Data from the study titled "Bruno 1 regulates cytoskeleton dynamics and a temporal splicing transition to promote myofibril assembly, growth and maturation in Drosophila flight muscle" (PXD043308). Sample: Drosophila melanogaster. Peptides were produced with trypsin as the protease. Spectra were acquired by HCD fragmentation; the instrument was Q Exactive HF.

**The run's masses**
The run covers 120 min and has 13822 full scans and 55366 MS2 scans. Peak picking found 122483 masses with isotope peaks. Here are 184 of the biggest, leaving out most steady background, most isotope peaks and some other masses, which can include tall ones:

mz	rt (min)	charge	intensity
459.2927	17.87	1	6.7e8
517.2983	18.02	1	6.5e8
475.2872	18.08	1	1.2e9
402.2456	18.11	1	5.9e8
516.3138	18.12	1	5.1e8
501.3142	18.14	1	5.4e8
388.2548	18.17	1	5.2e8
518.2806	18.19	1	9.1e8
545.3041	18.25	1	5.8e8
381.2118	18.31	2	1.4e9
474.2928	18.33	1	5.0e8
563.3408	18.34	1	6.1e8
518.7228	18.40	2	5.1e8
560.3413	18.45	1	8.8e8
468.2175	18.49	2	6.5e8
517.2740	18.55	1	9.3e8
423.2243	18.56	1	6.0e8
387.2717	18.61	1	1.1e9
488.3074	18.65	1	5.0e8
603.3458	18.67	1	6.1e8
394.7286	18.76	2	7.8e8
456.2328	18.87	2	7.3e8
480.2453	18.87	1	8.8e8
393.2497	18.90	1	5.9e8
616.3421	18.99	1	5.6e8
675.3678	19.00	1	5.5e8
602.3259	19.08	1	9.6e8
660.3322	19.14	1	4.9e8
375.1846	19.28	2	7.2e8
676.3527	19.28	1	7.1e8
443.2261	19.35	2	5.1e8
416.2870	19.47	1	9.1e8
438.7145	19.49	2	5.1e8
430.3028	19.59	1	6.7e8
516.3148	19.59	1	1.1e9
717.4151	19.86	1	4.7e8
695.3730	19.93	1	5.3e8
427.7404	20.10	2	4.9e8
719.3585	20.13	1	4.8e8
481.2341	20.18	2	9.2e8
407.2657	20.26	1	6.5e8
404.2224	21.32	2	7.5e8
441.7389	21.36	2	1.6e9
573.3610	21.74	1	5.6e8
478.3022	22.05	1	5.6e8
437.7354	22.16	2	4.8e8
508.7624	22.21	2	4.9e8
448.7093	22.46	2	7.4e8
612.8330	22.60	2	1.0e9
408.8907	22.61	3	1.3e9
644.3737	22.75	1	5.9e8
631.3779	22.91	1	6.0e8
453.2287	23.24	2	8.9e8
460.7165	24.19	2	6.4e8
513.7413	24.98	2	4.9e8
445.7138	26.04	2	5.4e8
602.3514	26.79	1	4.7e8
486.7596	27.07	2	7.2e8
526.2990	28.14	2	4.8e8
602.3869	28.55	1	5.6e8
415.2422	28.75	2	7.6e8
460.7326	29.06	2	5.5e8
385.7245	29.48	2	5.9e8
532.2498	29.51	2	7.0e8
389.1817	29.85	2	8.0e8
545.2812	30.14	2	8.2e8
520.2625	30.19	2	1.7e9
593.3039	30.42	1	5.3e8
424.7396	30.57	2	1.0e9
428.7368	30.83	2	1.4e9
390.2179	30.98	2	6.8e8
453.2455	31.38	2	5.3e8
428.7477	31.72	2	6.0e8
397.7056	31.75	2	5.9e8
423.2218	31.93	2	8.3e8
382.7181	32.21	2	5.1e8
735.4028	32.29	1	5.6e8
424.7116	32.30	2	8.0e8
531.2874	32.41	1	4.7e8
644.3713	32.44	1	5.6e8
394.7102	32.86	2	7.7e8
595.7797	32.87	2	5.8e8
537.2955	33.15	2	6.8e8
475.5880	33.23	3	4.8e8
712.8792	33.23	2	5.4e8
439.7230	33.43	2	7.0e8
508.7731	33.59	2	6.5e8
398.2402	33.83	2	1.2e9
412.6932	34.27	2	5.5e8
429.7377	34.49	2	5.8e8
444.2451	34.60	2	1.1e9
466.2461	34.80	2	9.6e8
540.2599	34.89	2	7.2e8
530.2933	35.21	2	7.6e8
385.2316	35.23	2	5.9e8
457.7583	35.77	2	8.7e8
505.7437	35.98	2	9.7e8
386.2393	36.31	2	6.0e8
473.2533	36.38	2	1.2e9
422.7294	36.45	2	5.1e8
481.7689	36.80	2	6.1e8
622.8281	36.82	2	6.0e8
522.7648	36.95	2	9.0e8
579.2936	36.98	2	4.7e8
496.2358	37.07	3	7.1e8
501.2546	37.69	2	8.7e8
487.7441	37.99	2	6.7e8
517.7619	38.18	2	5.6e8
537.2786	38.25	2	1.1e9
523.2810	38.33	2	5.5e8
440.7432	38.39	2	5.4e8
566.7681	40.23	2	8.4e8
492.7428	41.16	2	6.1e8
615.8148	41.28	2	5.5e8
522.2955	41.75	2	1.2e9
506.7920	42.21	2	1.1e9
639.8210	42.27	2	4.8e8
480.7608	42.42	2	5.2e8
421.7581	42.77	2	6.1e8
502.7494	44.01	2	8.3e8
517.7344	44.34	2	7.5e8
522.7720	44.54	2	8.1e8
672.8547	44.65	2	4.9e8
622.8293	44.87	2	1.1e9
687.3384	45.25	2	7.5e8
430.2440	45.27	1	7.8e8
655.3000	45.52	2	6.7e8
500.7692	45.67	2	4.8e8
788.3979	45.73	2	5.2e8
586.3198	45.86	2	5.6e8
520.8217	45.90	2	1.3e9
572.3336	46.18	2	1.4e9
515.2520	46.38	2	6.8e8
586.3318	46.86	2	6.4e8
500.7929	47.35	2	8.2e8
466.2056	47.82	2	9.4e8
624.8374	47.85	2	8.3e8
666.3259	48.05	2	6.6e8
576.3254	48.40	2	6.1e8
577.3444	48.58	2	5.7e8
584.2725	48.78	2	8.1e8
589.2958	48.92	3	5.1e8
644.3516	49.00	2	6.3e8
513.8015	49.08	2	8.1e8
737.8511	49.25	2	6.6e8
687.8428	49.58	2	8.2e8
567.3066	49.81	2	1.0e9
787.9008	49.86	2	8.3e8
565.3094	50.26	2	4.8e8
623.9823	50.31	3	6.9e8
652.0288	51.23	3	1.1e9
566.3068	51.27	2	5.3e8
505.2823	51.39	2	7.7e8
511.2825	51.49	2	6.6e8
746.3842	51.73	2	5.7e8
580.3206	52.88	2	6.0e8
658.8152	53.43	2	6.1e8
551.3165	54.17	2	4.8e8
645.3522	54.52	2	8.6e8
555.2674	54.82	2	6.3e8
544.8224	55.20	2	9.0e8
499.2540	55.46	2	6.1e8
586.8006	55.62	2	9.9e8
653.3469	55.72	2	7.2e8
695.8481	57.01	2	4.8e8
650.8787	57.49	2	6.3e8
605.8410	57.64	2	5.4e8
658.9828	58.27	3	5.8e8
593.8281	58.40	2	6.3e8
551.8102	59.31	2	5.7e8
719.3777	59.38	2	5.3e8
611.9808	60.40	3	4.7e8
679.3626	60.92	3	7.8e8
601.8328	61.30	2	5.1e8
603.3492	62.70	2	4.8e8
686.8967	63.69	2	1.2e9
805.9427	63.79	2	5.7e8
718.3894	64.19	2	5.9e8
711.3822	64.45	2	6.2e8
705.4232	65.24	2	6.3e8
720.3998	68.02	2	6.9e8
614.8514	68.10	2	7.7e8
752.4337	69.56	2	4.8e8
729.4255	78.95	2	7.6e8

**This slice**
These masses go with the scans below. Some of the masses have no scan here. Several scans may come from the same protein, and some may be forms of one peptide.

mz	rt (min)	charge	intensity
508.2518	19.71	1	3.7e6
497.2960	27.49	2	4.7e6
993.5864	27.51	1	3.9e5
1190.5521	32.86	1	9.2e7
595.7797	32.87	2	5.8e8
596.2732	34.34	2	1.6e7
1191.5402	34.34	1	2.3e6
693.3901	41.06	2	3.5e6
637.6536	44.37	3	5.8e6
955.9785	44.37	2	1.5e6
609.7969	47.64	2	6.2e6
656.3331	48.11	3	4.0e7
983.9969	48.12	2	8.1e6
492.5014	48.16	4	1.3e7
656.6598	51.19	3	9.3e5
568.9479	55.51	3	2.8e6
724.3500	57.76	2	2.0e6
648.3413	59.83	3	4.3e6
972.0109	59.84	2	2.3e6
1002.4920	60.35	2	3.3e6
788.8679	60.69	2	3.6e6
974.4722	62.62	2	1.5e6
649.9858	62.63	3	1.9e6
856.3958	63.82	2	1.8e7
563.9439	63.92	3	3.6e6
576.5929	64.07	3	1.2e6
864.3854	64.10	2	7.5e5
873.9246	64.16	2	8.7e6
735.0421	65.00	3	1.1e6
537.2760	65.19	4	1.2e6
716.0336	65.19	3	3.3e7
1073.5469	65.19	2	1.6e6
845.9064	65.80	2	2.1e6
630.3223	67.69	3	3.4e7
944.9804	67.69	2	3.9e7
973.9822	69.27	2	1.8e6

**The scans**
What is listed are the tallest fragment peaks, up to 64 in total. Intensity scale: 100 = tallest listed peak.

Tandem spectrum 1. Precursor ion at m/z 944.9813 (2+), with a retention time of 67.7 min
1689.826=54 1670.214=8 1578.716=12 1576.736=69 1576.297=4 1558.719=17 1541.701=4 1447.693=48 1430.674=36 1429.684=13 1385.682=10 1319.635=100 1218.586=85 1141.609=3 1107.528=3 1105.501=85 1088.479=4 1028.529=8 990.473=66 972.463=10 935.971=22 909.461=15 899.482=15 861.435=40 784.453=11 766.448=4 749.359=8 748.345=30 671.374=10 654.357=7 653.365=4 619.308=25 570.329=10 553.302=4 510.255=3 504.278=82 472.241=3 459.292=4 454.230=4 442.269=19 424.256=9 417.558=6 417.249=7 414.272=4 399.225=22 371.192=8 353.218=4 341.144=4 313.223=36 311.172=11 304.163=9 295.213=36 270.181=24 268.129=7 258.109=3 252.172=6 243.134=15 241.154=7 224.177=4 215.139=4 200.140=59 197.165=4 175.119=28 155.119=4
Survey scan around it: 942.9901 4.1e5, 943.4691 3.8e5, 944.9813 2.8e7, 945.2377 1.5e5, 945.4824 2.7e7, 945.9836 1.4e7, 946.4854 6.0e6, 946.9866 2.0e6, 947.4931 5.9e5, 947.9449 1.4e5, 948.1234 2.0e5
Hits:
#1 AKLEQTLDELEDSLER (high)
Assigned peaks:
m/z 175.119: y1
m/z 200.140: b2
m/z 215.139: int(TL)
m/z 243.134: int(LE)
m/z 258.109: int(EQ)
m/z 295.213: b3-H2O
m/z 304.163: y2
m/z 313.223: b3
m/z 371.192: int(LEQ)
m/z 414.272: a4
m/z 417.249: y3
m/z 424.256: b4-H2O
m/z 442.269: b4
m/z 472.241: int(LEQT)
m/z 504.278: y4
m/z 553.302: b5-NH3
m/z 570.329: b5
m/z 619.308: y5
m/z 653.365: b6-H2O
m/z 654.357: b6-NH3
m/z 671.374: b6
m/z 748.345: y6
m/z 766.448: b7-H2O
m/z 784.453: b7
m/z 861.435: y7
m/z 899.482: b8
m/z 909.461: y15++
m/z 935.971: precursor-H2O++
m/z 972.463: y8-H2O
m/z 990.473: y8
m/z 1028.529: b9
m/z 1088.479: y9-NH3
m/z 1105.501: y9
m/z 1141.609: b10
m/z 1218.586: y10
m/z 1319.635: y11
m/z 1385.682: b12
m/z 1429.684: y12-H2O
m/z 1430.674: y12-NH3
m/z 1447.693: y12
m/z 1558.719: y13-H2O
m/z 1576.736: y13
m/z 1689.826: y14

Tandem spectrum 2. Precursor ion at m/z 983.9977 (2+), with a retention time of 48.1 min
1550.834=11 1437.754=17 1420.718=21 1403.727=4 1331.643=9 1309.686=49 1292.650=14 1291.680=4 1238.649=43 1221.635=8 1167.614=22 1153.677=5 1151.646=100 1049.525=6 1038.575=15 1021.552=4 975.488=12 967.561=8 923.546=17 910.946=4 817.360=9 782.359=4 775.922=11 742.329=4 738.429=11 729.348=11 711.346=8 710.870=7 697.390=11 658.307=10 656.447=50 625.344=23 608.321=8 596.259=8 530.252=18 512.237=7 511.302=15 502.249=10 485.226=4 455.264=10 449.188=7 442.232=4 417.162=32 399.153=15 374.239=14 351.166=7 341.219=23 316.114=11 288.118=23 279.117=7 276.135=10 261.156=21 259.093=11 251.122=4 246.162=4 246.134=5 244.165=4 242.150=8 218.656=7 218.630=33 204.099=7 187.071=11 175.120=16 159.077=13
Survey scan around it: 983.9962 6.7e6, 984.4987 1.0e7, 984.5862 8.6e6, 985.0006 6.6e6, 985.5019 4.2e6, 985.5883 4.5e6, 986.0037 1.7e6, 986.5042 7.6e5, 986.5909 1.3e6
Hits:
#1 TGEELQAAEDK(cam)INHLNK (fairly high)
Assigned peaks:
m/z 159.077: b2
m/z 187.071: int(GE)
m/z 242.150: int(LQ)
m/z 259.093: int(EE)
m/z 261.156: y2
m/z 288.118: b3
m/z 316.114: int(GEE)
m/z 374.239: y3
m/z 399.153: b4-H2O
m/z 417.162: b4
m/z 442.232: int(ELQA)
m/z 502.249: a5
m/z 511.302: y4
m/z 512.237: b5-H2O
m/z 530.252: b5
m/z 608.321: y5-NH3
m/z 625.344: y5
m/z 658.307: b6
m/z 710.870: y12-NH3++
m/z 729.348: b7
m/z 738.429: y6
m/z 775.922: y13++
m/z 910.946: b16++
m/z 923.546: y7
m/z 975.488: precursor-NH3++
m/z 1021.552: y8-NH3
m/z 1038.575: y8
m/z 1167.614: y9
m/z 1221.635: y10-NH3
m/z 1238.649: y10
m/z 1291.680: y11-H2O
m/z 1292.650: y11-NH3
m/z 1309.686: y11
m/z 1420.718: y12-NH3
m/z 1437.754: y12
m/z 1550.834: y13

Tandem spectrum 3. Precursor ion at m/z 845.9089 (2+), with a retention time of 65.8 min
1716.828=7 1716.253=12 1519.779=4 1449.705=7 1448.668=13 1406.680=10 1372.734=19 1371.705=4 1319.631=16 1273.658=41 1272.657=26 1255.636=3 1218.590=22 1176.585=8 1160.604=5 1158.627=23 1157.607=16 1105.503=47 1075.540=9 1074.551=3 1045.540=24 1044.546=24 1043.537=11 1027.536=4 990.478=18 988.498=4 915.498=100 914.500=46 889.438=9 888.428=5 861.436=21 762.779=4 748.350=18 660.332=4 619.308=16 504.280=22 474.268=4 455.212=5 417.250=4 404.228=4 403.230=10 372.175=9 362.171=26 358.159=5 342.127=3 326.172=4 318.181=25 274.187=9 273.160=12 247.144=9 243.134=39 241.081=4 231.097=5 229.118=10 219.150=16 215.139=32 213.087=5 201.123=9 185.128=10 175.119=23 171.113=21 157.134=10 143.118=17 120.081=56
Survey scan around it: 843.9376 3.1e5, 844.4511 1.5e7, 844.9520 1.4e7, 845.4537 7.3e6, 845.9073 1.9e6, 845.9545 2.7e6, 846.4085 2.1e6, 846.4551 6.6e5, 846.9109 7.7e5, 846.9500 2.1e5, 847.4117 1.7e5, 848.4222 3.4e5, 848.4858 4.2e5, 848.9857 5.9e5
Compared with scan 1, the neutral mass is about 198.14 Da lighter. Recurring here: scan 1's y4, y5, y6, y7, y8, y9, y10 and y11. Moved by the same mass: that scan's b5 to 372.175 (b3 here).
Hits:
#1 LEQ(deam)TLDELEDSLER (high)
Assigned peaks:
m/z 175.119: y1
m/z 215.139: a2
m/z 243.134: b2
m/z 372.175: b3
m/z 417.250: y3
m/z 455.212: b4-H2O
m/z 504.280: y4
m/z 619.308: y5
m/z 748.350: y6
m/z 861.436: y7
m/z 990.478: y8
m/z 1105.503: y9
m/z 1218.590: y10
m/z 1319.631: y11
m/z 1448.668: y12

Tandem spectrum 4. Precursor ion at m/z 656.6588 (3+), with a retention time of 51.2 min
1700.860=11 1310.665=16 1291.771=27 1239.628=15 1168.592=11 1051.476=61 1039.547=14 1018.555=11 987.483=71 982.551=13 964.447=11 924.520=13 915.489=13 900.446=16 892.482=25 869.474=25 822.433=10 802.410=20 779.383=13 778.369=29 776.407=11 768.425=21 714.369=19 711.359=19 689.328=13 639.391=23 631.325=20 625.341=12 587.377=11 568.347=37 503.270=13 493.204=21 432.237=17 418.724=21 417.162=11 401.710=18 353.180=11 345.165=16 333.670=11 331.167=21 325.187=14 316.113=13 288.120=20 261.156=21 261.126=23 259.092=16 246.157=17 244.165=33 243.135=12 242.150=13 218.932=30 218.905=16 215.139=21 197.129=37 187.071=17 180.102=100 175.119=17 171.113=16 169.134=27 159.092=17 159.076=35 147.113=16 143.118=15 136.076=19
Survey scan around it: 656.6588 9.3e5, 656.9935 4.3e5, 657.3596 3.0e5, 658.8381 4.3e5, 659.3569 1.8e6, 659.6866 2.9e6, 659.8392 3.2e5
Compared with scan 2, this peptide measures about 0.97 Da heavier. The peaks in common include scan 2's b2, b3, b4, y2 and y5. Shifted by that mass: that scan's y7 to 924.520, y8 to 1039.547, y9 to 1168.592, y10 to 1239.628, y11 to 1310.665.
Hits:
#1 TGEELQAAEDK(cm)INHLNK (medium)
Assigned peaks:
m/z 147.113: y1
m/z 159.076: b2
m/z 261.156: y2
m/z 288.120: b3
m/z 417.162: b4
m/z 625.341: y5
m/z 711.359: y12-NH3++
m/z 776.407: y13++
m/z 924.520: y7
m/z 1039.547: y8
m/z 1168.592: y9
m/z 1239.628: y10
m/z 1310.665: y11

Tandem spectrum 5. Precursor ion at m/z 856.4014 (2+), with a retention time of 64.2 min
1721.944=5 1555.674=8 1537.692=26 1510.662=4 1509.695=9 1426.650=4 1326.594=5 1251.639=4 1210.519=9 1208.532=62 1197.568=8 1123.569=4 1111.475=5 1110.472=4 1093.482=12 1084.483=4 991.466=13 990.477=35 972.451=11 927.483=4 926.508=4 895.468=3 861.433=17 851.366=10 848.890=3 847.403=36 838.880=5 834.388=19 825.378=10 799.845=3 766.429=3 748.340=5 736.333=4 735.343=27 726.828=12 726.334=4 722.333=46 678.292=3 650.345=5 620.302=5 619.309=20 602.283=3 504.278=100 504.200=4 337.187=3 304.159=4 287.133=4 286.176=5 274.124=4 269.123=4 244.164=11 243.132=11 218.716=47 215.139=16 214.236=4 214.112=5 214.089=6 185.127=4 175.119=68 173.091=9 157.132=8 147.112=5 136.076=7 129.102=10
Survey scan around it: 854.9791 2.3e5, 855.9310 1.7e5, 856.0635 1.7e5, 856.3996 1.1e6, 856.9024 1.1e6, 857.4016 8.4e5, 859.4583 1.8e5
Compared with scan 3, the neutral mass is about 20.98 Da heavier. Shared peaks include scan 3's b2, y1, y4, y5, y6, y7 and y8.
Hits:
#1 LEQTLDELEDSLER + a sodium ion in place of a proton (+21.982 Da) (site open) (fairly high)
Assigned peaks:
m/z 175.119: y1
m/z 215.139: a2
m/z 243.132: b2
m/z 287.133: y2-NH3
m/z 304.159: y2
m/z 504.278: y4
m/z 602.283: y5-NH3
m/z 619.309: y5
m/z 722.333: b6
m/z 726.334: y12-H2O++
m/z 726.828: y12-NH3++
m/z 735.343: y12++
m/z 748.340: y6
m/z 847.403: precursor-H2O++
m/z 851.366: b7
m/z 861.433: y7
m/z 972.451: y8-H2O
m/z 990.477: y8
m/z 1093.482: b9
m/z 1110.472: y9-NH3
m/z 1111.475: y9-NH3 M+1
m/z 1208.532: b10
m/z 1509.695: a13
m/z 1537.692: b13

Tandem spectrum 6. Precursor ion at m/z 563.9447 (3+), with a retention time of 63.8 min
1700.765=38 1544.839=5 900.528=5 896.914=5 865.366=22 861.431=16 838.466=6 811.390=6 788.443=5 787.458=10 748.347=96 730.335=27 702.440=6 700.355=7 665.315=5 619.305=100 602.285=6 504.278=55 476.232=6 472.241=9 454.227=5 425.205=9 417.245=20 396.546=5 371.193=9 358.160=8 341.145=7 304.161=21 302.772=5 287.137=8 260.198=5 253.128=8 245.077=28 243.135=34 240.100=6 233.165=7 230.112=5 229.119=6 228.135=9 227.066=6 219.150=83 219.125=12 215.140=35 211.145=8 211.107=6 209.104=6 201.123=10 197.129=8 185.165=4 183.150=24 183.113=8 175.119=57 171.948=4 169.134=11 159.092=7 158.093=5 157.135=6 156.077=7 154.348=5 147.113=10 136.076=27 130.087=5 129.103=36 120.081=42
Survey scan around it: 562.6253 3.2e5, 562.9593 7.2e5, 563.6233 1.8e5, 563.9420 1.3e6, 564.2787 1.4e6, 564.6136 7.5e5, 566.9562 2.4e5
Against scan 3, the neutral mass is about 0.99 Da lighter. Shared peaks include scan 3's b2, y1, y3, y4, y5, y6 and y7. Shifted by that mass: that scan's b3 to 371.193.
Hits:
#1 LEQTLDELEDSLER (high)
Assigned peaks:
m/z 158.093: y1-NH3
m/z 175.119: y1
m/z 183.113: int(SL-H2O)
m/z 201.123: int(SL)
m/z 215.140: a2
m/z 227.066: int(DE-H2O)
m/z 229.119: int(LD)
m/z 230.112: int(QT)
m/z 243.135: b2
m/z 245.077: int(DE)
m/z 287.137: y2-NH3
m/z 304.161: y2
m/z 358.160: int(LDE)
m/z 371.193: b3
m/z 417.245: y3
m/z 454.227: b4-H2O
m/z 472.241: b4
m/z 504.278: y4
m/z 602.285: y5-NH3
m/z 619.305: y5
m/z 700.355: b6
m/z 730.335: y6-H2O
m/z 748.347: y6
m/z 811.390: b7-H2O
m/z 861.431: y7

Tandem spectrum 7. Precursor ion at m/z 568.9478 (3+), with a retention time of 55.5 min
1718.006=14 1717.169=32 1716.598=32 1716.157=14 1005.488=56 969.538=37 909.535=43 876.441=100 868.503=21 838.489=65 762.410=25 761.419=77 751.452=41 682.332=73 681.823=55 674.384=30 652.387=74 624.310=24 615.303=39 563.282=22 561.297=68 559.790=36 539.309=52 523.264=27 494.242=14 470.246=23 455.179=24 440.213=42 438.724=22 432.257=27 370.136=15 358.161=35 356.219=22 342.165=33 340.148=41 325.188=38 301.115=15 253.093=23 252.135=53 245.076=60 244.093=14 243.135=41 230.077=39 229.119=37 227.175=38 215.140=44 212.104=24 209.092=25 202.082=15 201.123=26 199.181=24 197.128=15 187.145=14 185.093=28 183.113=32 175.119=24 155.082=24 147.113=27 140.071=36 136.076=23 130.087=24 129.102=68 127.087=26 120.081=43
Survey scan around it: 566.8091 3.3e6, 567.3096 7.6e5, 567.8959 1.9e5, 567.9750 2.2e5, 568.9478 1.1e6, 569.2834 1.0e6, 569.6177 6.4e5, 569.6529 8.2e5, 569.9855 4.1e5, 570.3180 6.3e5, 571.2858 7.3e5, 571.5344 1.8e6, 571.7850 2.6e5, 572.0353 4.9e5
Hits:
#1 QTLDELEDSLEREK (high)
Assigned peaks:
m/z 129.102: y1-H2O
m/z 130.087: y1-NH3
m/z 147.113: y1
m/z 212.104: b2-H2O
m/z 325.188: b3-H2O
m/z 340.148: int(LDE-H2O)
m/z 358.161: int(LDE)
m/z 432.257: y3
m/z 438.724: y7++
m/z 440.213: b4-H2O
m/z 494.242: y8-H2O++
m/z 559.790: y9++
m/z 561.297: y4
m/z 615.303: y10-H2O++
m/z 624.310: y10++
m/z 674.384: y5
m/z 681.823: y11++
m/z 761.419: y6
m/z 876.441: y7
m/z 1005.488: y8

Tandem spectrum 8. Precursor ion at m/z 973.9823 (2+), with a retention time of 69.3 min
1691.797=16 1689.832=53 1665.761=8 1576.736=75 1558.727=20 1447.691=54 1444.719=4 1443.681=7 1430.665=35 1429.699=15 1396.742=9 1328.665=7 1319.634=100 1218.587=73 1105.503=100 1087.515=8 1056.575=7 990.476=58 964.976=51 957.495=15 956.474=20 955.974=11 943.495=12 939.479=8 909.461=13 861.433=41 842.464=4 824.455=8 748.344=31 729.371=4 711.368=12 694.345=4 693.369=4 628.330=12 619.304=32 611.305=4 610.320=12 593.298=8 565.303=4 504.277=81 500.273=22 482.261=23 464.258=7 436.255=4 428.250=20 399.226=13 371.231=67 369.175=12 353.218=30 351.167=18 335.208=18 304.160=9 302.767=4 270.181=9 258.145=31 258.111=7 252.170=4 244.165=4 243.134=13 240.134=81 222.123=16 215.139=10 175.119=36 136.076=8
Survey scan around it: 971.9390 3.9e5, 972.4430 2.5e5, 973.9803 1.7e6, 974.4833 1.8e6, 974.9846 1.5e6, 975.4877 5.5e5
Compared with scan 1, this peptide measures about 58.00 Da heavier. The peaks in common include scan 1's y7, y8, y9, y10, y11, y12, y13 and y14. Moved by the same mass: scan 1's b2 to 258.145, b3 to 371.231, b4 to 500.273, b5 to 628.330, b6 to 729.371.
Hits:
#1 AK(cm)LEQTLDELEDSLER (low)
#2 (cm)-AKLEQTLDELEDSLER (very low)
Assigned peaks for the first candidate:
m/z 175.119: y1
m/z 215.139: int(TL)
m/z 240.134: b2-H2O
m/z 243.134: int(LE)
m/z 258.111: int(EQ)
m/z 258.145: b2
m/z 304.160: y2
m/z 353.218: b3-H2O
m/z 371.231: b3
m/z 482.261: b4-H2O
m/z 500.273: b4
m/z 504.277: y4
m/z 610.320: b5-H2O
m/z 611.305: b5-NH3
m/z 619.304: y5
m/z 628.330: b5
m/z 711.368: b6-H2O
m/z 729.371: b6
m/z 748.344: y6
m/z 824.455: b7-H2O
m/z 842.464: b7
m/z 861.433: y7
m/z 939.479: b8-H2O
m/z 957.495: b8
m/z 964.976: precursor-H2O++
m/z 990.476: y8
m/z 1105.503: y9
m/z 1218.587: y10
m/z 1319.634: y11
m/z 1328.665: b11
m/z 1429.699: y12-H2O
m/z 1430.665: y12-NH3
m/z 1443.681: b12
m/z 1447.691: y12
m/z 1558.727: y13-H2O
m/z 1576.736: y13
m/z 1689.832: y14

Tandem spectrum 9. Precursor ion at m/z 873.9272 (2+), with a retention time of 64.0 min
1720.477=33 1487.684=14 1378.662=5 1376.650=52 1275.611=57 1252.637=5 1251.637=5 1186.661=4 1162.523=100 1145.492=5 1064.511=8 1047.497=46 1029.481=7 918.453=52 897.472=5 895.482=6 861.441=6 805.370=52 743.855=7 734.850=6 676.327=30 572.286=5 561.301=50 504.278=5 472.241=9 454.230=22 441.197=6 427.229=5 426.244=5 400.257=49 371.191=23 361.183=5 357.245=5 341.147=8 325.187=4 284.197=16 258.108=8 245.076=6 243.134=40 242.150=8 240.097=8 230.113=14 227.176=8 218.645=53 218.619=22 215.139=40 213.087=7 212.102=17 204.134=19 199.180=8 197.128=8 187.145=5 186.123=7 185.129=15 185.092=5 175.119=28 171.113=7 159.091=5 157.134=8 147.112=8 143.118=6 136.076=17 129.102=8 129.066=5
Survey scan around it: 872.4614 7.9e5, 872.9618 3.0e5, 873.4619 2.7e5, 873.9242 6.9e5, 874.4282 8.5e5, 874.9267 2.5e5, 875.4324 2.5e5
Relative to scan 6, the neutral mass is about 57.03 Da heavier. The peaks in common include that scan's b2, b3, b4 and y1. Moved by the same mass: scan 6's y2 to 361.183, y4 to 561.301, y5 to 676.327, y6 to 805.370, y7 to 918.453.
Hits:
#1 LEQTLDELEDSLE(cam)R (medium)
Assigned peaks:
m/z 175.119: y1
m/z 212.102: int(QT-H2O)
m/z 215.139: a2
m/z 230.113: int(QT)
m/z 240.097: int(EQ-H2O)
m/z 243.134: b2
m/z 245.076: int(DE)
m/z 258.108: int(EQ)
m/z 361.183: y2
m/z 371.191: b3
m/z 454.230: b4-H2O
m/z 472.241: b4
m/z 561.301: y4
m/z 676.327: y5
m/z 743.855: y12-H2O++
m/z 805.370: y6
m/z 918.453: y7
m/z 1029.481: y8-H2O
m/z 1047.497: y8
m/z 1145.492: y9-NH3
m/z 1162.523: y9
m/z 1275.611: y10
m/z 1376.650: y11
m/z 1487.684: y12-NH3

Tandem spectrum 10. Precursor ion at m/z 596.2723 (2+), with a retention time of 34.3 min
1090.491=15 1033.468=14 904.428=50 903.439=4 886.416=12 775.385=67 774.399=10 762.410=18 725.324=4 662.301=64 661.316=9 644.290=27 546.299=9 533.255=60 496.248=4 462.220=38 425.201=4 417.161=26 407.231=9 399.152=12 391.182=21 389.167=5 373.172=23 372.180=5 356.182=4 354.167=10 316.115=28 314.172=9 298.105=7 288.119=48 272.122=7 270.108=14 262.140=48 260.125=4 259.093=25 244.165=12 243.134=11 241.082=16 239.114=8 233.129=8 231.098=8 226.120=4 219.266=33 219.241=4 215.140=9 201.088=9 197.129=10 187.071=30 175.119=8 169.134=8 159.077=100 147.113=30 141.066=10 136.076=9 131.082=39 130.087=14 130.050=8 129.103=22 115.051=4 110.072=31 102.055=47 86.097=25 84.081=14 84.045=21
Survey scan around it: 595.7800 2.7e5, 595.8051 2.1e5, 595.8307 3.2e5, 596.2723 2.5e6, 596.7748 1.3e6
Relative to scan 2, this peptide measures about 775.45 Da lighter. The peaks in common include scan 2's b2, b3 and b4. Moved by the same mass: scan 2's y12 to 662.301 (y6 here), y13 to 775.385 (y7 here).
Hits:
#1 TGEELQ(deam)AAEDK (high)
Assigned peaks:
m/z 84.045: imm(E-H2O)
m/z 84.081: imm(K-NH3)
m/z 86.097: imm(L/I)
m/z 102.055: imm(E)
m/z 129.103: y1-H2O
m/z 130.087: y1-NH3
m/z 131.082: a2
m/z 141.066: b2-H2O
m/z 147.113: y1
m/z 159.077: b2
m/z 187.071: int(GE)
m/z 201.088: int(Q(deam)A)
m/z 215.140: int(EL-CO)
m/z 231.098: int(EE-CO)
m/z 241.082: int(EE-H2O)
m/z 243.134: int(EL)
m/z 259.093: int(EE)
m/z 260.125: a3
m/z 262.140: y2
m/z 270.108: b3-H2O
m/z 272.122: int(Q(deam)AA)
m/z 288.119: b3
m/z 298.105: int(GEE-H2O)
m/z 314.172: int(LQ(deam)A)
m/z 316.115: int(GEE)
m/z 354.167: int(EEL-H2O)
m/z 372.180: int(EEL)
m/z 373.172: y3-H2O
m/z 389.167: a4
m/z 391.182: y3
m/z 399.152: b4-H2O
m/z 417.161: b4
m/z 462.220: y4
m/z 533.255: y5
m/z 644.290: y6-H2O
m/z 662.301: y6
m/z 775.385: y7
m/z 886.416: y8-H2O
m/z 904.428: y8
m/z 1033.468: y9
m/z 1090.491: y10

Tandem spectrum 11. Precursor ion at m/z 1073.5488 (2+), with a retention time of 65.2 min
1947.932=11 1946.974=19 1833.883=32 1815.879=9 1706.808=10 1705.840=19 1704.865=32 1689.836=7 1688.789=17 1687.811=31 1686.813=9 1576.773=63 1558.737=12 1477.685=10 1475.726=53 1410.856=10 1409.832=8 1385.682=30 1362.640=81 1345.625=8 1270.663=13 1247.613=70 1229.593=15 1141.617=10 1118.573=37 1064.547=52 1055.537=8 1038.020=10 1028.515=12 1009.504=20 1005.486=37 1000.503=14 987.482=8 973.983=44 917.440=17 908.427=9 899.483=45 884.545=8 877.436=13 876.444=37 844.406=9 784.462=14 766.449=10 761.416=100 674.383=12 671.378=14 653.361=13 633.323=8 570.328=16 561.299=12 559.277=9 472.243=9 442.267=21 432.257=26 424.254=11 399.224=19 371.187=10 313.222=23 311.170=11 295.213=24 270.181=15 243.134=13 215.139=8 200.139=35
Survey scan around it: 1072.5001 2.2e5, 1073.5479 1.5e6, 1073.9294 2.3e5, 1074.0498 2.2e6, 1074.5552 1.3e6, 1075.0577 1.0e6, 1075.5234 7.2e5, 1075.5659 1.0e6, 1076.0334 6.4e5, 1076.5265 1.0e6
Compared with scan 1, this peptide measures about 257.13 Da heavier. Recurring here: that scan's b3, b4, b5, b6, b7, b8, b10 and b12. Moved by the same mass: that scan's y1 to 432.257 (y3 here), y2 to 561.299 (y4 here), y3 to 674.383 (y5 here), y4 to 761.416 (y6 here), y5 to 876.444 (y7 here).
Hits:
#1 AKLEQTLDELEDSLEREK (high)
Assigned peaks:
m/z 200.139: b2
m/z 215.139: int(TL)
m/z 243.134: int(LE)
m/z 295.213: b3-H2O
m/z 313.222: b3
m/z 424.254: b4-H2O
m/z 432.257: y3
m/z 442.267: b4
m/z 472.243: int(LEQT)
m/z 561.299: y4
m/z 570.328: b5
m/z 653.361: b6-H2O
m/z 671.378: b6
m/z 674.383: y5
m/z 761.416: y6
m/z 766.449: b7-H2O
m/z 784.462: b7
m/z 844.406: y14-NH3++
m/z 876.444: y7
m/z 899.483: b8
m/z 908.427: y15-H2O++
m/z 917.440: y15++
m/z 973.983: y16++
m/z 987.482: y8-H2O
m/z 1000.503: b17++
m/z 1005.486: y8
m/z 1038.020: y17++
m/z 1064.547: precursor-H2O++
m/z 1118.573: y9
m/z 1141.617: b10
m/z 1229.593: y10-H2O
m/z 1247.613: y10
m/z 1270.663: b11
m/z 1345.625: y11-NH3
m/z 1362.640: y11
m/z 1385.682: b12
m/z 1475.726: y12
m/z 1576.773: y13
m/z 1686.813: y14-H2O
m/z 1687.811: y14-NH3
m/z 1815.879: y15-H2O
m/z 1833.883: y15
m/z 1946.974: y16

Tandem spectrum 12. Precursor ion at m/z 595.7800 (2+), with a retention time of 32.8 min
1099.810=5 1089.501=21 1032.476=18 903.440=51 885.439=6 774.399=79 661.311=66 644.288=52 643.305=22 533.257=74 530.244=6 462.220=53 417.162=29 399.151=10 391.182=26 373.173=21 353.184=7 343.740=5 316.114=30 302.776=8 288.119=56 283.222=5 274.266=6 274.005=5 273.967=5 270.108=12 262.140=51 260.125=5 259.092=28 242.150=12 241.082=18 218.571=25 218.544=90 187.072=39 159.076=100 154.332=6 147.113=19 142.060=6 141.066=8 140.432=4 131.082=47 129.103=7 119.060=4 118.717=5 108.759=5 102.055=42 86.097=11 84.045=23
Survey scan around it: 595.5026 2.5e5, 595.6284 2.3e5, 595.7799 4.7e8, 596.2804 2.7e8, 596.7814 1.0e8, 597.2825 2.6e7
Relative to scan 10, this peptide measures about 0.98 Da lighter. The peaks in common include scan 10's b2, b3, b4, y1, y2, y3, y4 and y5. Moved by the same mass: that scan's y6 to 661.311, y7 to 774.399, y8 to 903.440, y9 to 1032.476, y10 to 1089.501.
Hits:
#1 TGEELQAAEDK (high)
Assigned peaks:
m/z 84.045: imm(E-H2O)
m/z 86.097: imm(L/I)
m/z 102.055: imm(E)
m/z 129.103: y1-H2O
m/z 131.082: a2
m/z 141.066: b2-H2O
m/z 147.113: y1
m/z 159.076: b2
m/z 187.072: int(GE)
m/z 241.082: int(EE-H2O)
m/z 242.150: int(LQ)
m/z 259.092: int(EE)
m/z 260.125: a3
m/z 262.140: y2
m/z 270.108: b3-H2O
m/z 288.119: b3
m/z 316.114: int(GEE)
m/z 373.173: y3-H2O
m/z 391.182: y3
m/z 399.151: b4-H2O
m/z 417.162: b4
m/z 462.220: y4
m/z 530.244: b5
m/z 533.257: y5
m/z 643.305: y6-H2O
m/z 644.288: y6-NH3
m/z 661.311: y6
m/z 774.399: y7
m/z 885.439: y8-H2O
m/z 903.440: y8
m/z 1032.476: y9
m/z 1089.501: y10

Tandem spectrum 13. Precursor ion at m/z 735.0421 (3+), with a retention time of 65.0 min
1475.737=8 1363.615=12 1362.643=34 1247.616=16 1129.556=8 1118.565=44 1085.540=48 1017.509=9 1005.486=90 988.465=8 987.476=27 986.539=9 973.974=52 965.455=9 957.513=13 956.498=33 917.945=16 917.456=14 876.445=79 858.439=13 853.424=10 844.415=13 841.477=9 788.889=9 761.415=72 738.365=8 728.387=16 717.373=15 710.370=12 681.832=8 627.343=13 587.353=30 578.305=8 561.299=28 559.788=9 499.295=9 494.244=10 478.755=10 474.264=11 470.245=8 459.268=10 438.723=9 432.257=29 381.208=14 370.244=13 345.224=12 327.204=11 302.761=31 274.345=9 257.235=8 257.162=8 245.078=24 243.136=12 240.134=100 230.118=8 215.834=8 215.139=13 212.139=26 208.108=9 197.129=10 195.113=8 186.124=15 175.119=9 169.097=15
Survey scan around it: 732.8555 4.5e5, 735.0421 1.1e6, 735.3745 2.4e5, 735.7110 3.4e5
Against scan 11, this peptide measures about 57.02 Da heavier. Shared peaks include scan 11's y7, y8, y9, y10, y11, y12, y15++ and y16++. Moved by the same mass: that scan's b2 to 257.162, b3 to 370.244, b4 to 499.295, b5 to 627.343, b6 to 728.387.
Hits:
#1 AK(cam)LEQTLDELEDSLEREK (medium)
#2 (cam)-AKLEQTLDELEDSLEREK (very low)
Assigned peaks for the first candidate:
m/z 197.129: int(TL-H2O)
m/z 215.139: int(TL)
m/z 240.134: b2-NH3
m/z 243.136: int(LE)
m/z 245.078: int(DE)
m/z 257.162: b2
m/z 370.244: b3
m/z 381.208: y6++
m/z 432.257: y3
m/z 438.723: y7++
m/z 470.245: b8-NH3++
m/z 478.755: b8++
m/z 494.244: y8-H2O++
m/z 499.295: b4
m/z 559.788: y9++
m/z 561.299: y4
m/z 627.343: b5
m/z 681.832: y11++
m/z 710.370: b6-H2O
m/z 728.387: b6
m/z 738.365: y12++
m/z 761.415: y6
m/z 788.889: y13++
m/z 841.477: b7
m/z 844.415: y14-NH3++
m/z 858.439: y7-H2O
m/z 876.445: y7
m/z 917.456: y15++
m/z 956.498: b8
m/z 965.455: y16-NH3++
m/z 973.974: y16++
m/z 987.476: y8-H2O
m/z 988.465: y8-NH3
m/z 1005.486: y8
m/z 1085.540: b9
m/z 1118.565: y9
m/z 1247.616: y10
m/z 1362.643: y11
m/z 1475.737: y12

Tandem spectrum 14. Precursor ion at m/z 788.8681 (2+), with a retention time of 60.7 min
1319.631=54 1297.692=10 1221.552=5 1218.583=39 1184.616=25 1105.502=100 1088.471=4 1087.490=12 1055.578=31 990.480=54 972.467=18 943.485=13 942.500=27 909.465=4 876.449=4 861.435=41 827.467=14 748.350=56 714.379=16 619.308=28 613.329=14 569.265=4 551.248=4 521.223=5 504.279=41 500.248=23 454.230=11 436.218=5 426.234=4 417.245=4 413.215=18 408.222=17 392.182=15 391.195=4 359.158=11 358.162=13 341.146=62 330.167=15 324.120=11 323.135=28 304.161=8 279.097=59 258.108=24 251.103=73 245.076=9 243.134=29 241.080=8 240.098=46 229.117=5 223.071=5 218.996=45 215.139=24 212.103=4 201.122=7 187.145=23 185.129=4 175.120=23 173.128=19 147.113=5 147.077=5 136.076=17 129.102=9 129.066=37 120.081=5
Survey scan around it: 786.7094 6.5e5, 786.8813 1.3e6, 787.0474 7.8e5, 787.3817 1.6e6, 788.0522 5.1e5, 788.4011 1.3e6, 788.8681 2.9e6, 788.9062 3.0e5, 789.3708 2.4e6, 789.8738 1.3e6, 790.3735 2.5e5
Against scan 6, this peptide measures about 113.09 Da lighter. Shared peaks include that scan's y1, y2, y3, y4, y5, y6 and y7. Moved by the same mass: scan 6's b3 to 258.108 (b2 here), b4 to 359.158 (b3 here).
Hits:
#1 EQTLDELEDSLER (high)
Assigned peaks:
m/z 173.128: int(SL-CO)
m/z 175.120: y1
m/z 187.145: int(TL-CO)
m/z 201.122: int(SL)
m/z 215.139: int(TL)
m/z 229.117: int(LD)
m/z 240.098: b2-H2O
m/z 241.080: b2-NH3
m/z 243.134: int(EL)
m/z 245.076: int(DE)
m/z 258.108: b2
m/z 304.161: y2
m/z 330.167: int(TLD)
m/z 341.146: b3-H2O
m/z 358.162: int(LDE)
m/z 359.158: b3
m/z 417.245: y3
m/z 454.230: b4-H2O
m/z 504.279: y4
m/z 569.265: b5-H2O
m/z 619.308: y5
m/z 748.350: y6
m/z 861.435: y7
m/z 972.467: y8-H2O
m/z 990.480: y8
m/z 1087.490: y9-H2O
m/z 1088.471: y9-NH3
m/z 1105.502: y9
m/z 1218.583: y10
m/z 1319.631: y11

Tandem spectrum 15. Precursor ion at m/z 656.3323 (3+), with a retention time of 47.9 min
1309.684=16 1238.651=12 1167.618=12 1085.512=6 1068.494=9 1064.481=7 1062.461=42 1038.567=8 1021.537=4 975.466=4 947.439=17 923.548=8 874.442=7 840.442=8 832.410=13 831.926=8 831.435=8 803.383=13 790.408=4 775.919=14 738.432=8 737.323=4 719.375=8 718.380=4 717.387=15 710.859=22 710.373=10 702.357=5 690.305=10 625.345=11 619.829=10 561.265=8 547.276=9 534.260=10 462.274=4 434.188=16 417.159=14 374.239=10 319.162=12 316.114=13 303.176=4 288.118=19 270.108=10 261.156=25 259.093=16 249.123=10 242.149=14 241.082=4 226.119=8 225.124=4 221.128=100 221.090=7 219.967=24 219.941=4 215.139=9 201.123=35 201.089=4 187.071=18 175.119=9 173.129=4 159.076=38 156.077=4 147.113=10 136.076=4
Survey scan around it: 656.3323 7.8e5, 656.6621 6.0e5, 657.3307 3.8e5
The same neutral mass as scan 2, at another charge and at about the same time. The peaks in common include that scan's y5, y6, y7, y8, y9, y10, y11 and y13++.
Hits:
#1 TGEELQAAEDK(cam)INHLNK (fairly high)
Assigned peaks:
m/z 147.113: y1
m/z 159.076: b2
m/z 261.156: y2
m/z 270.108: b3-H2O
m/z 288.118: b3
m/z 316.114: int(GEE)
m/z 374.239: y3
m/z 417.159: b4
m/z 462.274: y7++
m/z 619.829: y10++
m/z 625.345: y5
m/z 710.373: y12-H2O++
m/z 710.859: y12-NH3++
m/z 719.375: y12++
m/z 738.432: y6
m/z 775.919: y13++
m/z 831.435: y14-H2O++
m/z 831.926: y14-NH3++
m/z 840.442: y14++
m/z 923.548: y7
m/z 1021.537: y8-NH3
m/z 1038.567: y8
m/z 1167.618: y9
m/z 1238.651: y10
m/z 1309.684: y11

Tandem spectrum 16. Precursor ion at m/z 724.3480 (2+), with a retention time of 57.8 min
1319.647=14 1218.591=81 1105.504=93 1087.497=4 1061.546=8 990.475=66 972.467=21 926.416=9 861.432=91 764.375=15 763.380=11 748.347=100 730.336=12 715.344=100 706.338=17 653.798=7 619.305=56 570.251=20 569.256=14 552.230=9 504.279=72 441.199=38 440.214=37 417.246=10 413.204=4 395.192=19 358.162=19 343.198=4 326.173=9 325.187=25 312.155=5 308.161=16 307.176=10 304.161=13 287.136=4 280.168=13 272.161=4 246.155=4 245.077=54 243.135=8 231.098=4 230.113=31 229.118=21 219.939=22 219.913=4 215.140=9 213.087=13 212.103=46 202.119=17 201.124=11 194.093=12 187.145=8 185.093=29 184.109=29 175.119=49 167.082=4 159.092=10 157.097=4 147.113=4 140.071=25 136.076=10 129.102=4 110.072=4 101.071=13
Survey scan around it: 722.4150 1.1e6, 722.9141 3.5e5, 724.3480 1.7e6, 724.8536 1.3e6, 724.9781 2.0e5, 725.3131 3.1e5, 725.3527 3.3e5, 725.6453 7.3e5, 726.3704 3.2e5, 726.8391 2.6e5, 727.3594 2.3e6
Relative to scan 14, this peptide measures about 129.04 Da lighter. The peaks in common include scan 14's y3, y4, y5, y6, y7, y8, y9 and y10. Shifted by that mass: that scan's b3 to 230.113 (b2 here).
Hits:
#1 QTLDELEDSLER (high)
Assigned peaks:
m/z 101.071: a1
m/z 175.119: y1
m/z 187.145: int(TL-CO)
m/z 201.124: int(SL)
m/z 202.119: a2
m/z 212.103: b2-H2O
m/z 213.087: b2-NH3
m/z 215.140: int(TL)
m/z 229.118: int(LD)
m/z 230.113: b2
m/z 243.135: int(EL)
m/z 245.077: int(DE)
m/z 287.136: y2-NH3
m/z 304.161: y2
m/z 325.187: b3-H2O
m/z 326.173: b3-NH3
m/z 343.198: b3
m/z 358.162: int(LDE)
m/z 417.246: y3
m/z 440.214: b4-H2O
m/z 441.199: b4-NH3
m/z 504.279: y4
m/z 569.256: b5-H2O
m/z 619.305: y5
m/z 715.344: precursor-H2O++
m/z 730.336: y6-H2O
m/z 748.347: y6
m/z 861.432: y7
m/z 926.416: b8-H2O
m/z 972.467: y8-H2O
m/z 990.475: y8
m/z 1087.497: y9-H2O
m/z 1105.504: y9
m/z 1218.591: y10

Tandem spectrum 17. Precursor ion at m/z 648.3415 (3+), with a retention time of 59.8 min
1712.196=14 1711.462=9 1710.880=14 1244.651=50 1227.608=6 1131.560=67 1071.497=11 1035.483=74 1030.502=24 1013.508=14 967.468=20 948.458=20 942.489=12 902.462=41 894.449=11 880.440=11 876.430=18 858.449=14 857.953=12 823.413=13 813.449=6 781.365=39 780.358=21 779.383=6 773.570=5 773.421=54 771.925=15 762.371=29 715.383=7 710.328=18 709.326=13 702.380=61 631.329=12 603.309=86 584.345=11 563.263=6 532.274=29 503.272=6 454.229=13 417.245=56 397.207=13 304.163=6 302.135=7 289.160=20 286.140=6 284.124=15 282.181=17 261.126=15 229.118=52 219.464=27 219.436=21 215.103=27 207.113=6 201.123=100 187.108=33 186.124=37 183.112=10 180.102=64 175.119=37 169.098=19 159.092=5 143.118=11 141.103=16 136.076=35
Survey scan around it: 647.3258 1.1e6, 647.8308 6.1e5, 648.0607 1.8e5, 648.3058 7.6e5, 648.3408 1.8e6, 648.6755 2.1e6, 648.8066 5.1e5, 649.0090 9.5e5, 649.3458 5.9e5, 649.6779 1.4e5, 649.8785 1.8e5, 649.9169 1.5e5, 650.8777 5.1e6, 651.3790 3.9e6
Hits:
#1 VEGDLK(cam)LTQEAVADLER (fairly high)
Assigned peaks:
m/z 175.119: y1
m/z 201.123: a2
m/z 229.118: b2
m/z 286.140: b3
m/z 304.163: y2
m/z 417.245: y3
m/z 532.274: y4
m/z 603.309: y5
m/z 702.380: y6
m/z 715.383: y12++
m/z 771.925: y13++
m/z 773.421: y7
m/z 857.953: y15++
m/z 858.449: y15++ M+1
m/z 876.430: b16-NH3++
m/z 902.462: y8
m/z 1030.502: y9
m/z 1131.560: y10
m/z 1227.608: y11-NH3
m/z 1244.651: y11

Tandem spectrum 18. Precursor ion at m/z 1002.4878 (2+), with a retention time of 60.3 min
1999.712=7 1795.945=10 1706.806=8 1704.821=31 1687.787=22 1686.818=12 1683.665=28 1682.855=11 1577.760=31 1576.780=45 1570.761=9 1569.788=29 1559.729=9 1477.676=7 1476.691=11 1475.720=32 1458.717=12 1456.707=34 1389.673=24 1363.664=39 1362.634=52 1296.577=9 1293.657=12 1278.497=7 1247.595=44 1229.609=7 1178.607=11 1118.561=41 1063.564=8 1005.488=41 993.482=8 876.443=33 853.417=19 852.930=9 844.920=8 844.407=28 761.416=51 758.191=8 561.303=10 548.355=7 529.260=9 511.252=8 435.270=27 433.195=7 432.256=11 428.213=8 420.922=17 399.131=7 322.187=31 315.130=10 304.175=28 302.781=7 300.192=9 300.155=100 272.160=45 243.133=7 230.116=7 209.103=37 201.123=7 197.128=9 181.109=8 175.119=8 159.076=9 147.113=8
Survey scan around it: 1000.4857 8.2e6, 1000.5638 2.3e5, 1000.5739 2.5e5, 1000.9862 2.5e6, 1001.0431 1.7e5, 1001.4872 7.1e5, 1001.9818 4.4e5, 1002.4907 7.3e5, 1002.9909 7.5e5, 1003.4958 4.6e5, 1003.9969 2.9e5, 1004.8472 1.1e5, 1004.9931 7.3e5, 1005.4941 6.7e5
Compared with scan 11, the neutral mass is about 142.12 Da lighter. The peaks in common include that scan's y6, y7, y8, y9, y10, y11, y12 and y13. Moved by the same mass: that scan's b5 to 428.213 (b3 here), b6 to 529.260 (b4 here).
Hits:
#1 LE(cam)QTLDELEDSLEREK (low)
#2 (cam)-LEQTLDELEDSLEREK (very low)
Assigned peaks for the first candidate:
m/z 147.113: y1
m/z 201.123: int(SL)
m/z 230.116: int(QT)
m/z 243.133: int(EL)
m/z 272.160: a2
m/z 300.155: b2
m/z 315.130: int(E(cam)Q)
m/z 428.213: b3
m/z 432.256: y3
m/z 511.252: b4-H2O
m/z 529.260: b4
m/z 561.303: y4
m/z 761.416: y6
m/z 844.407: y14-NH3++
m/z 852.930: y14++
m/z 876.443: y7
m/z 993.482: precursor-H2O++
m/z 1005.488: y8
m/z 1118.561: y9
m/z 1229.609: y10-H2O
m/z 1247.595: y10
m/z 1362.634: y11
m/z 1458.717: y12-NH3
m/z 1475.720: y12
m/z 1559.729: y13-NH3
m/z 1576.780: y13
m/z 1686.818: y14-H2O
m/z 1687.787: y14-NH3
m/z 1704.821: y14

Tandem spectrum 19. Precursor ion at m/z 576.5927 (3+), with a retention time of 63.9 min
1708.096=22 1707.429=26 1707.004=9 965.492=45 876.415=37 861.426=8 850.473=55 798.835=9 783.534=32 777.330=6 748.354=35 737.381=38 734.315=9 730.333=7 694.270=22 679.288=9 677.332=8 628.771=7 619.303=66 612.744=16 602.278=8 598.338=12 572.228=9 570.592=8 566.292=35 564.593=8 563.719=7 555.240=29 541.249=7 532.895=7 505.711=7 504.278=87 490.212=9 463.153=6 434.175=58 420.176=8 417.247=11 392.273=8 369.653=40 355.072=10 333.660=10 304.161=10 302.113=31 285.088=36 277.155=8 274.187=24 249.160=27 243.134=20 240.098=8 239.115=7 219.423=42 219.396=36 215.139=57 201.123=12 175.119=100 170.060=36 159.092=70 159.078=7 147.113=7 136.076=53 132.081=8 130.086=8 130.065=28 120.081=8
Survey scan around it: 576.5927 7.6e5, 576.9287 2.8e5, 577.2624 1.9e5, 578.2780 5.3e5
Compared with scan 6, the neutral mass is about 37.94 Da heavier. Recurring here: that scan's b2, y1, y2, y3, y4, y5, y6 and y7.
Hits:
#1 LEQTLDELEDSLER with a calcium ion in place of two protons (+37.947 Da) (unlocalised) (fairly high)
Assigned peaks:
m/z 175.119: y1
m/z 215.139: a2
m/z 243.134: b2
m/z 304.161: y2
m/z 417.247: y3
m/z 504.278: y4
m/z 505.711: y8-H2O++
m/z 563.719: y9-NH3++
m/z 570.592: precursor-H2O+++
m/z 572.228: y9++
m/z 602.278: y5-NH3
m/z 619.303: y5
m/z 628.771: y10++
m/z 679.288: y11++
m/z 730.333: y6-H2O
m/z 734.315: y12-H2O++
m/z 748.354: y6
m/z 798.835: y13-H2O++
m/z 861.426: y7

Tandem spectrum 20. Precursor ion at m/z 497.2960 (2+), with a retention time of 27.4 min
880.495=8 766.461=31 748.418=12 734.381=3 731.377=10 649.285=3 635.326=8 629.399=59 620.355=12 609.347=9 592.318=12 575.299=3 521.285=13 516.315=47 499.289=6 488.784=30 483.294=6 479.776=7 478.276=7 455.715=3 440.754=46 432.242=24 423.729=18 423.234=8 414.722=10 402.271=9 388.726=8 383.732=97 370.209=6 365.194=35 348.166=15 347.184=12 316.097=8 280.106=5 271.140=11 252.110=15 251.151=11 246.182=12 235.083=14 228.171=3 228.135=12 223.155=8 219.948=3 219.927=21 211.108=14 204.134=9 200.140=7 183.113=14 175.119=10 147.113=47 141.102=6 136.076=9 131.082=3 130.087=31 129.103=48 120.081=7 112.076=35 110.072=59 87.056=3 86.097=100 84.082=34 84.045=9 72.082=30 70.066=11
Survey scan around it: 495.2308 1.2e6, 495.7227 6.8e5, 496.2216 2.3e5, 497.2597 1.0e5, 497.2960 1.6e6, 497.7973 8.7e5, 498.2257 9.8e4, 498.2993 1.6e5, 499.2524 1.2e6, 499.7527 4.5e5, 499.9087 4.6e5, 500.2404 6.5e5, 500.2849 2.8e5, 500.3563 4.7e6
Hits:
#1 INHLNK(fo)VK (fairly high)
Assigned peaks:
m/z 72.082: imm(V)
m/z 84.082: imm(K-NH3)
m/z 86.097: imm(L/I)
m/z 87.056: imm(N)
m/z 110.072: imm(H)
m/z 129.103: y1-H2O
m/z 130.087: y1-NH3
m/z 147.113: y1
m/z 200.140: a2
m/z 211.108: b2-NH3
m/z 223.155: int(HL-CO)
m/z 228.135: b2
m/z 228.171: y2-H2O
m/z 246.182: y2
m/z 251.151: int(HL)
m/z 252.110: int(NH)
m/z 271.140: int(NK(fo))
m/z 347.184: b3-H2O
m/z 348.166: b3-NH3
m/z 365.194: b3
m/z 370.209: int(NK(fo)V)
m/z 383.732: y6++
m/z 402.271: y3
m/z 432.242: y7-NH3++
m/z 440.754: y7++
m/z 478.276: b4
m/z 483.294: int(LNK(fo)V)
m/z 488.784: precursor-NH3++
m/z 499.289: y4-NH3
m/z 516.315: y4
m/z 521.285: int(HLNK(fo))
m/z 575.299: b5-NH3
m/z 592.318: b5
m/z 629.399: y5
m/z 731.377: b6-NH3
m/z 748.418: b6
m/z 766.461: y6
m/z 880.495: y7

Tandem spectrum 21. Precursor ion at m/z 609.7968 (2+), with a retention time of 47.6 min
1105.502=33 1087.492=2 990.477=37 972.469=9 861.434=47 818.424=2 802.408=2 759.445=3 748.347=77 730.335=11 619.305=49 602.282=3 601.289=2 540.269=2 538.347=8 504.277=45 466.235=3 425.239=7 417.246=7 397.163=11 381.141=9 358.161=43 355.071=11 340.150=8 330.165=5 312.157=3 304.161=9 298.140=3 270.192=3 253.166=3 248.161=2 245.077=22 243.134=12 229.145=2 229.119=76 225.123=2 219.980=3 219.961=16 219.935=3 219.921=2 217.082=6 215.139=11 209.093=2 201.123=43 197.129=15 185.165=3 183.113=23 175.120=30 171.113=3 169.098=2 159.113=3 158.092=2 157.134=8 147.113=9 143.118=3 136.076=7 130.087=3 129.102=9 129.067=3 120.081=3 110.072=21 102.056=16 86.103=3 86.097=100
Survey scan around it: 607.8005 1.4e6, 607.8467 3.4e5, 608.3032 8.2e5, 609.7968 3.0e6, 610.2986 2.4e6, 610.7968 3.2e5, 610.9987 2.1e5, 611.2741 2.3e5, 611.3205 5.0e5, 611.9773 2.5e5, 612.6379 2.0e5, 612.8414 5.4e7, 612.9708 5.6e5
Against scan 16, the neutral mass is about 229.10 Da lighter. The peaks in common include scan 16's y2, y3, y4, y5, y6, y7, y8 and y9.
Hits:
#1 LDELEDSLER (high)
Assigned peaks:
m/z 86.097: imm(L/I)
m/z 102.056: imm(E)
m/z 158.092: y1-NH3
m/z 175.120: y1
m/z 201.123: a2
m/z 215.139: int(EL-CO)
m/z 217.082: int(DE-CO)
m/z 225.123: int(EL-H2O)
m/z 229.119: b2
m/z 243.134: int(EL)
m/z 245.077: int(DE)
m/z 304.161: y2
m/z 330.165: a3
m/z 340.150: b3-H2O
m/z 358.161: b3
m/z 417.246: y3
m/z 504.277: y4
m/z 601.289: precursor-NH3++
m/z 602.282: y5-NH3
m/z 619.305: y5
m/z 730.335: y6-H2O
m/z 748.347: y6
m/z 861.434: y7
m/z 972.469: y8-H2O
m/z 990.477: y8
m/z 1087.492: y9-H2O
m/z 1105.502: y9

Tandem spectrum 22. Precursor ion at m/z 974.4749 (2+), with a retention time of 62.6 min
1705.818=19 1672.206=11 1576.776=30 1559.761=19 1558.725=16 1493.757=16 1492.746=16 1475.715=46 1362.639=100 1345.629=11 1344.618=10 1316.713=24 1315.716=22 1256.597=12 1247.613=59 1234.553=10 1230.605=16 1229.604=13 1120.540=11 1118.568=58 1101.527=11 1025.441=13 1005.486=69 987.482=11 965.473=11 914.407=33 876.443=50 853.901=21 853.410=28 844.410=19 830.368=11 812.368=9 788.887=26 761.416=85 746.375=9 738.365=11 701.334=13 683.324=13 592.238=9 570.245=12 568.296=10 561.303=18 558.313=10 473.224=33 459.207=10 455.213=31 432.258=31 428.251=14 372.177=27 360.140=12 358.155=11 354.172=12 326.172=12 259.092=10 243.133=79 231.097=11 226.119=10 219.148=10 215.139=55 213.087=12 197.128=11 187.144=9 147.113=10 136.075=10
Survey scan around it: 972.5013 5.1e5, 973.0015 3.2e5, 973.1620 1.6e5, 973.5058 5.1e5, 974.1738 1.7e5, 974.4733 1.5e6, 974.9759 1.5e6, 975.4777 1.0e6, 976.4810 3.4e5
Relative to scan 3, this peptide measures about 257.13 Da heavier. Recurring here: that scan's b2 and b3. Moved by the same mass: that scan's y1 to 432.258 (y3 here), y4 to 761.416 (y6 here), y5 to 876.443 (y7 here), y6 to 1005.486 (y8 here), y7 to 1118.568 (y9 here).
Hits:
#1 LEQ(deam)TLDELEDSLEREK (high)
Assigned peaks:
m/z 147.113: y1
m/z 213.087: int(Q(deam)T-H2O)
m/z 215.139: a2
m/z 231.097: int(Q(deam)T)
m/z 243.133: b2
m/z 259.092: int(EQ(deam))
m/z 360.140: int(EQ(deam)T)
m/z 372.177: b3
m/z 432.258: y3
m/z 455.213: b4-H2O
m/z 459.207: int(Q(deam)TLD)
m/z 473.224: b4
m/z 561.303: y4
m/z 568.296: b5-H2O
m/z 683.324: b6-H2O
m/z 701.334: b6
m/z 738.365: y12++
m/z 761.416: y6
m/z 788.887: y13++
m/z 812.368: b7-H2O
m/z 844.410: y14-H2O++
m/z 853.410: y14++
m/z 876.443: y7
m/z 965.473: precursor-H2O++
m/z 987.482: y8-H2O
m/z 1005.486: y8
m/z 1118.568: y9
m/z 1229.604: y10-H2O
m/z 1230.605: y10-H2O M+1
m/z 1247.613: y10
m/z 1344.618: y11-H2O
m/z 1345.629: y11-H2O M+1
m/z 1362.639: y11
m/z 1475.715: y12
m/z 1576.776: y13
m/z 1705.818: y14

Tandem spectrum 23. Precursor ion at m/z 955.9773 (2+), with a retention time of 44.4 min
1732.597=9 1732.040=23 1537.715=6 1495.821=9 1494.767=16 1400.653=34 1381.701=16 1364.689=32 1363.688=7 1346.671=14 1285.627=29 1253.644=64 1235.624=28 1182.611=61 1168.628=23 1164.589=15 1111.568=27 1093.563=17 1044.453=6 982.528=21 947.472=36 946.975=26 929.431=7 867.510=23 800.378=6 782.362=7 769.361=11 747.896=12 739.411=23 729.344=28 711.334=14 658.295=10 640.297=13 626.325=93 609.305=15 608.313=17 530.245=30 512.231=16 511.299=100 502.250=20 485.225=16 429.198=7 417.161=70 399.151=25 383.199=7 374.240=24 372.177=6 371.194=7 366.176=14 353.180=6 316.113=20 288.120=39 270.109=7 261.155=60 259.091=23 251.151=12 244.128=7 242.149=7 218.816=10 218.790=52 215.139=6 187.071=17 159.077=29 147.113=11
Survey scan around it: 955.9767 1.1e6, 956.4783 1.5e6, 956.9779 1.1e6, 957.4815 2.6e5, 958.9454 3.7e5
Relative to scan 15, this peptide measures about 56.04 Da lighter. Shared peaks include that scan's b2, b3, b4, y1, y2 and y3. Shifted by that mass: scan 15's y7 to 867.510, y8 to 982.528, y9 to 1111.568, y10 to 1182.611, y11 to 1253.644.
Hits:
#1 TGEELQAAEDKIN(deam)HLNK (high)
Assigned peaks:
m/z 147.113: y1
m/z 159.077: b2
m/z 187.071: int(GE)
m/z 242.149: int(LQ)
m/z 244.128: y2-NH3
m/z 251.151: int(HL)
m/z 259.091: int(EE)
m/z 261.155: y2
m/z 270.109: b3-H2O
m/z 288.120: b3
m/z 316.113: int(GEE)
m/z 353.180: int(ELQ-H2O)
m/z 366.176: int(IN(deam)H)
m/z 371.194: int(ELQ)
m/z 372.177: int(EEL)
m/z 374.240: y3
m/z 399.151: b4-H2O
m/z 417.161: b4
m/z 429.198: int(GEEL)
m/z 502.250: a5
m/z 511.299: y4
m/z 512.231: b5-H2O
m/z 530.245: b5
m/z 609.305: y5-NH3
m/z 626.325: y5
m/z 640.297: b6-H2O
m/z 711.334: b7-H2O
m/z 729.344: b7
m/z 739.411: y6
m/z 747.896: y13++
m/z 769.361: b14++
m/z 782.362: b8-H2O
m/z 800.378: b8
m/z 867.510: y7
m/z 929.431: b9
m/z 946.975: precursor-H2O++
m/z 947.472: precursor-NH3++
m/z 982.528: y8
m/z 1044.453: b10
m/z 1093.563: y9-H2O
m/z 1111.568: y9
m/z 1164.589: y10-H2O
m/z 1182.611: y10
m/z 1235.624: y11-H2O
m/z 1253.644: y11
m/z 1285.627: b12
m/z 1363.688: y12-H2O
m/z 1364.689: y12-NH3
m/z 1381.701: y12
m/z 1400.653: b13
m/z 1537.715: b14

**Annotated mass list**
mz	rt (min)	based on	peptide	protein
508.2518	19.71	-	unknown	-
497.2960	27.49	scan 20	INHLNK(fo)VK	Mhc
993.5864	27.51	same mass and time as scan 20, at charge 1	INHLNK(fo)VK	Mhc
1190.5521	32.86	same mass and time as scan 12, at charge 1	TGEELQAAEDK	Mhc
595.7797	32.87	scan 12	TGEELQAAEDK	Mhc
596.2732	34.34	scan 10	TGEELQ(deam)AAEDK	Mhc
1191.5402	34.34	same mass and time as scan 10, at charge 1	TGEELQ(deam)AAEDK	Mhc
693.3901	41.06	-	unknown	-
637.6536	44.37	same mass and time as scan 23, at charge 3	TGEELQAAEDKIN(deam)HLNK	Mhc
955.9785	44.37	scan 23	TGEELQAAEDKIN(deam)HLNK	Mhc
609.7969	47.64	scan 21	LDELEDSLER	Mhc
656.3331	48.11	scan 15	TGEELQAAEDK(cam)INHLNK	Mhc
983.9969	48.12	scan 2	TGEELQAAEDK(cam)INHLNK	Mhc
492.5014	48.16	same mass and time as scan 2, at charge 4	TGEELQAAEDK(cam)INHLNK	Mhc
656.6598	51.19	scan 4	TGEELQAAEDK(cm)INHLNK (uncertain)	Mhc, if the peptide is right
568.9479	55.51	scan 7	QTLDELEDSLEREK	Mhc
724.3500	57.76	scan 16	QTLDELEDSLER	Mhc
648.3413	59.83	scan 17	VEGDLK(cam)LTQEAVADLER	Mhc
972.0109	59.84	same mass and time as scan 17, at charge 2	VEGDLK(cam)LTQEAVADLER	Mhc
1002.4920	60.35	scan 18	LE(cam)QTLDELEDSLEREK (uncertain)	Mhc, if the peptide is right
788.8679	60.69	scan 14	EQTLDELEDSLER	Mhc
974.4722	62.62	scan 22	LEQ(deam)TLDELEDSLEREK	Mhc
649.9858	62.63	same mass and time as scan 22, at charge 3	LEQ(deam)TLDELEDSLEREK	Mhc
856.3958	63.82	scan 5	LEQTLDELEDSLER plus a sodium ion in place of a proton (+21.982 Da), site not determined	Mhc
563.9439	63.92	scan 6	LEQTLDELEDSLER	Mhc
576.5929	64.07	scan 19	LEQTLDELEDSLER, carrying a calcium ion in place of two protons (+37.947 Da) at an undetermined site	Mhc
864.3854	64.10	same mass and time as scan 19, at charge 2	LEQTLDELEDSLER, carrying a calcium ion in place of two protons (+37.947 Da) at an undetermined site	Mhc
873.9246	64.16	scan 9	LEQTLDELEDSLE(cam)R (uncertain)	Mhc, if the peptide is right
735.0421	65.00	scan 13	AK(cam)LEQTLDELEDSLEREK (uncertain)	Mhc, if the peptide is right
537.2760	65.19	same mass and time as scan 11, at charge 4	AKLEQTLDELEDSLEREK	Mhc
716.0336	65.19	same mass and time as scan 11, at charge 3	AKLEQTLDELEDSLEREK	Mhc
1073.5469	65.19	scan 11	AKLEQTLDELEDSLEREK	Mhc
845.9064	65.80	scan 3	LEQ(deam)TLDELEDSLER	Mhc
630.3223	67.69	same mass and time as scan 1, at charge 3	AKLEQTLDELEDSLER	Mhc
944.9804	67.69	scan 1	AKLEQTLDELEDSLER	Mhc
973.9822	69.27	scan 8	AK(cm)LEQTLDELEDSLER (uncertain)	Mhc, if the peptide is right

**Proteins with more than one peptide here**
- Scans 1, 2, 3, 5, 6, 7, 10, 11, 12, 14, 15, 16, 17, 19, 20, 21, 22 and 23: 12 peptides of Myosin heavy chain, muscle (Mhc, P05661). These scans cover residues 1005-1041 and 1054-1070 of its 1962 residues. Scans 4, 8, 9, 13 and 18 may belong here too.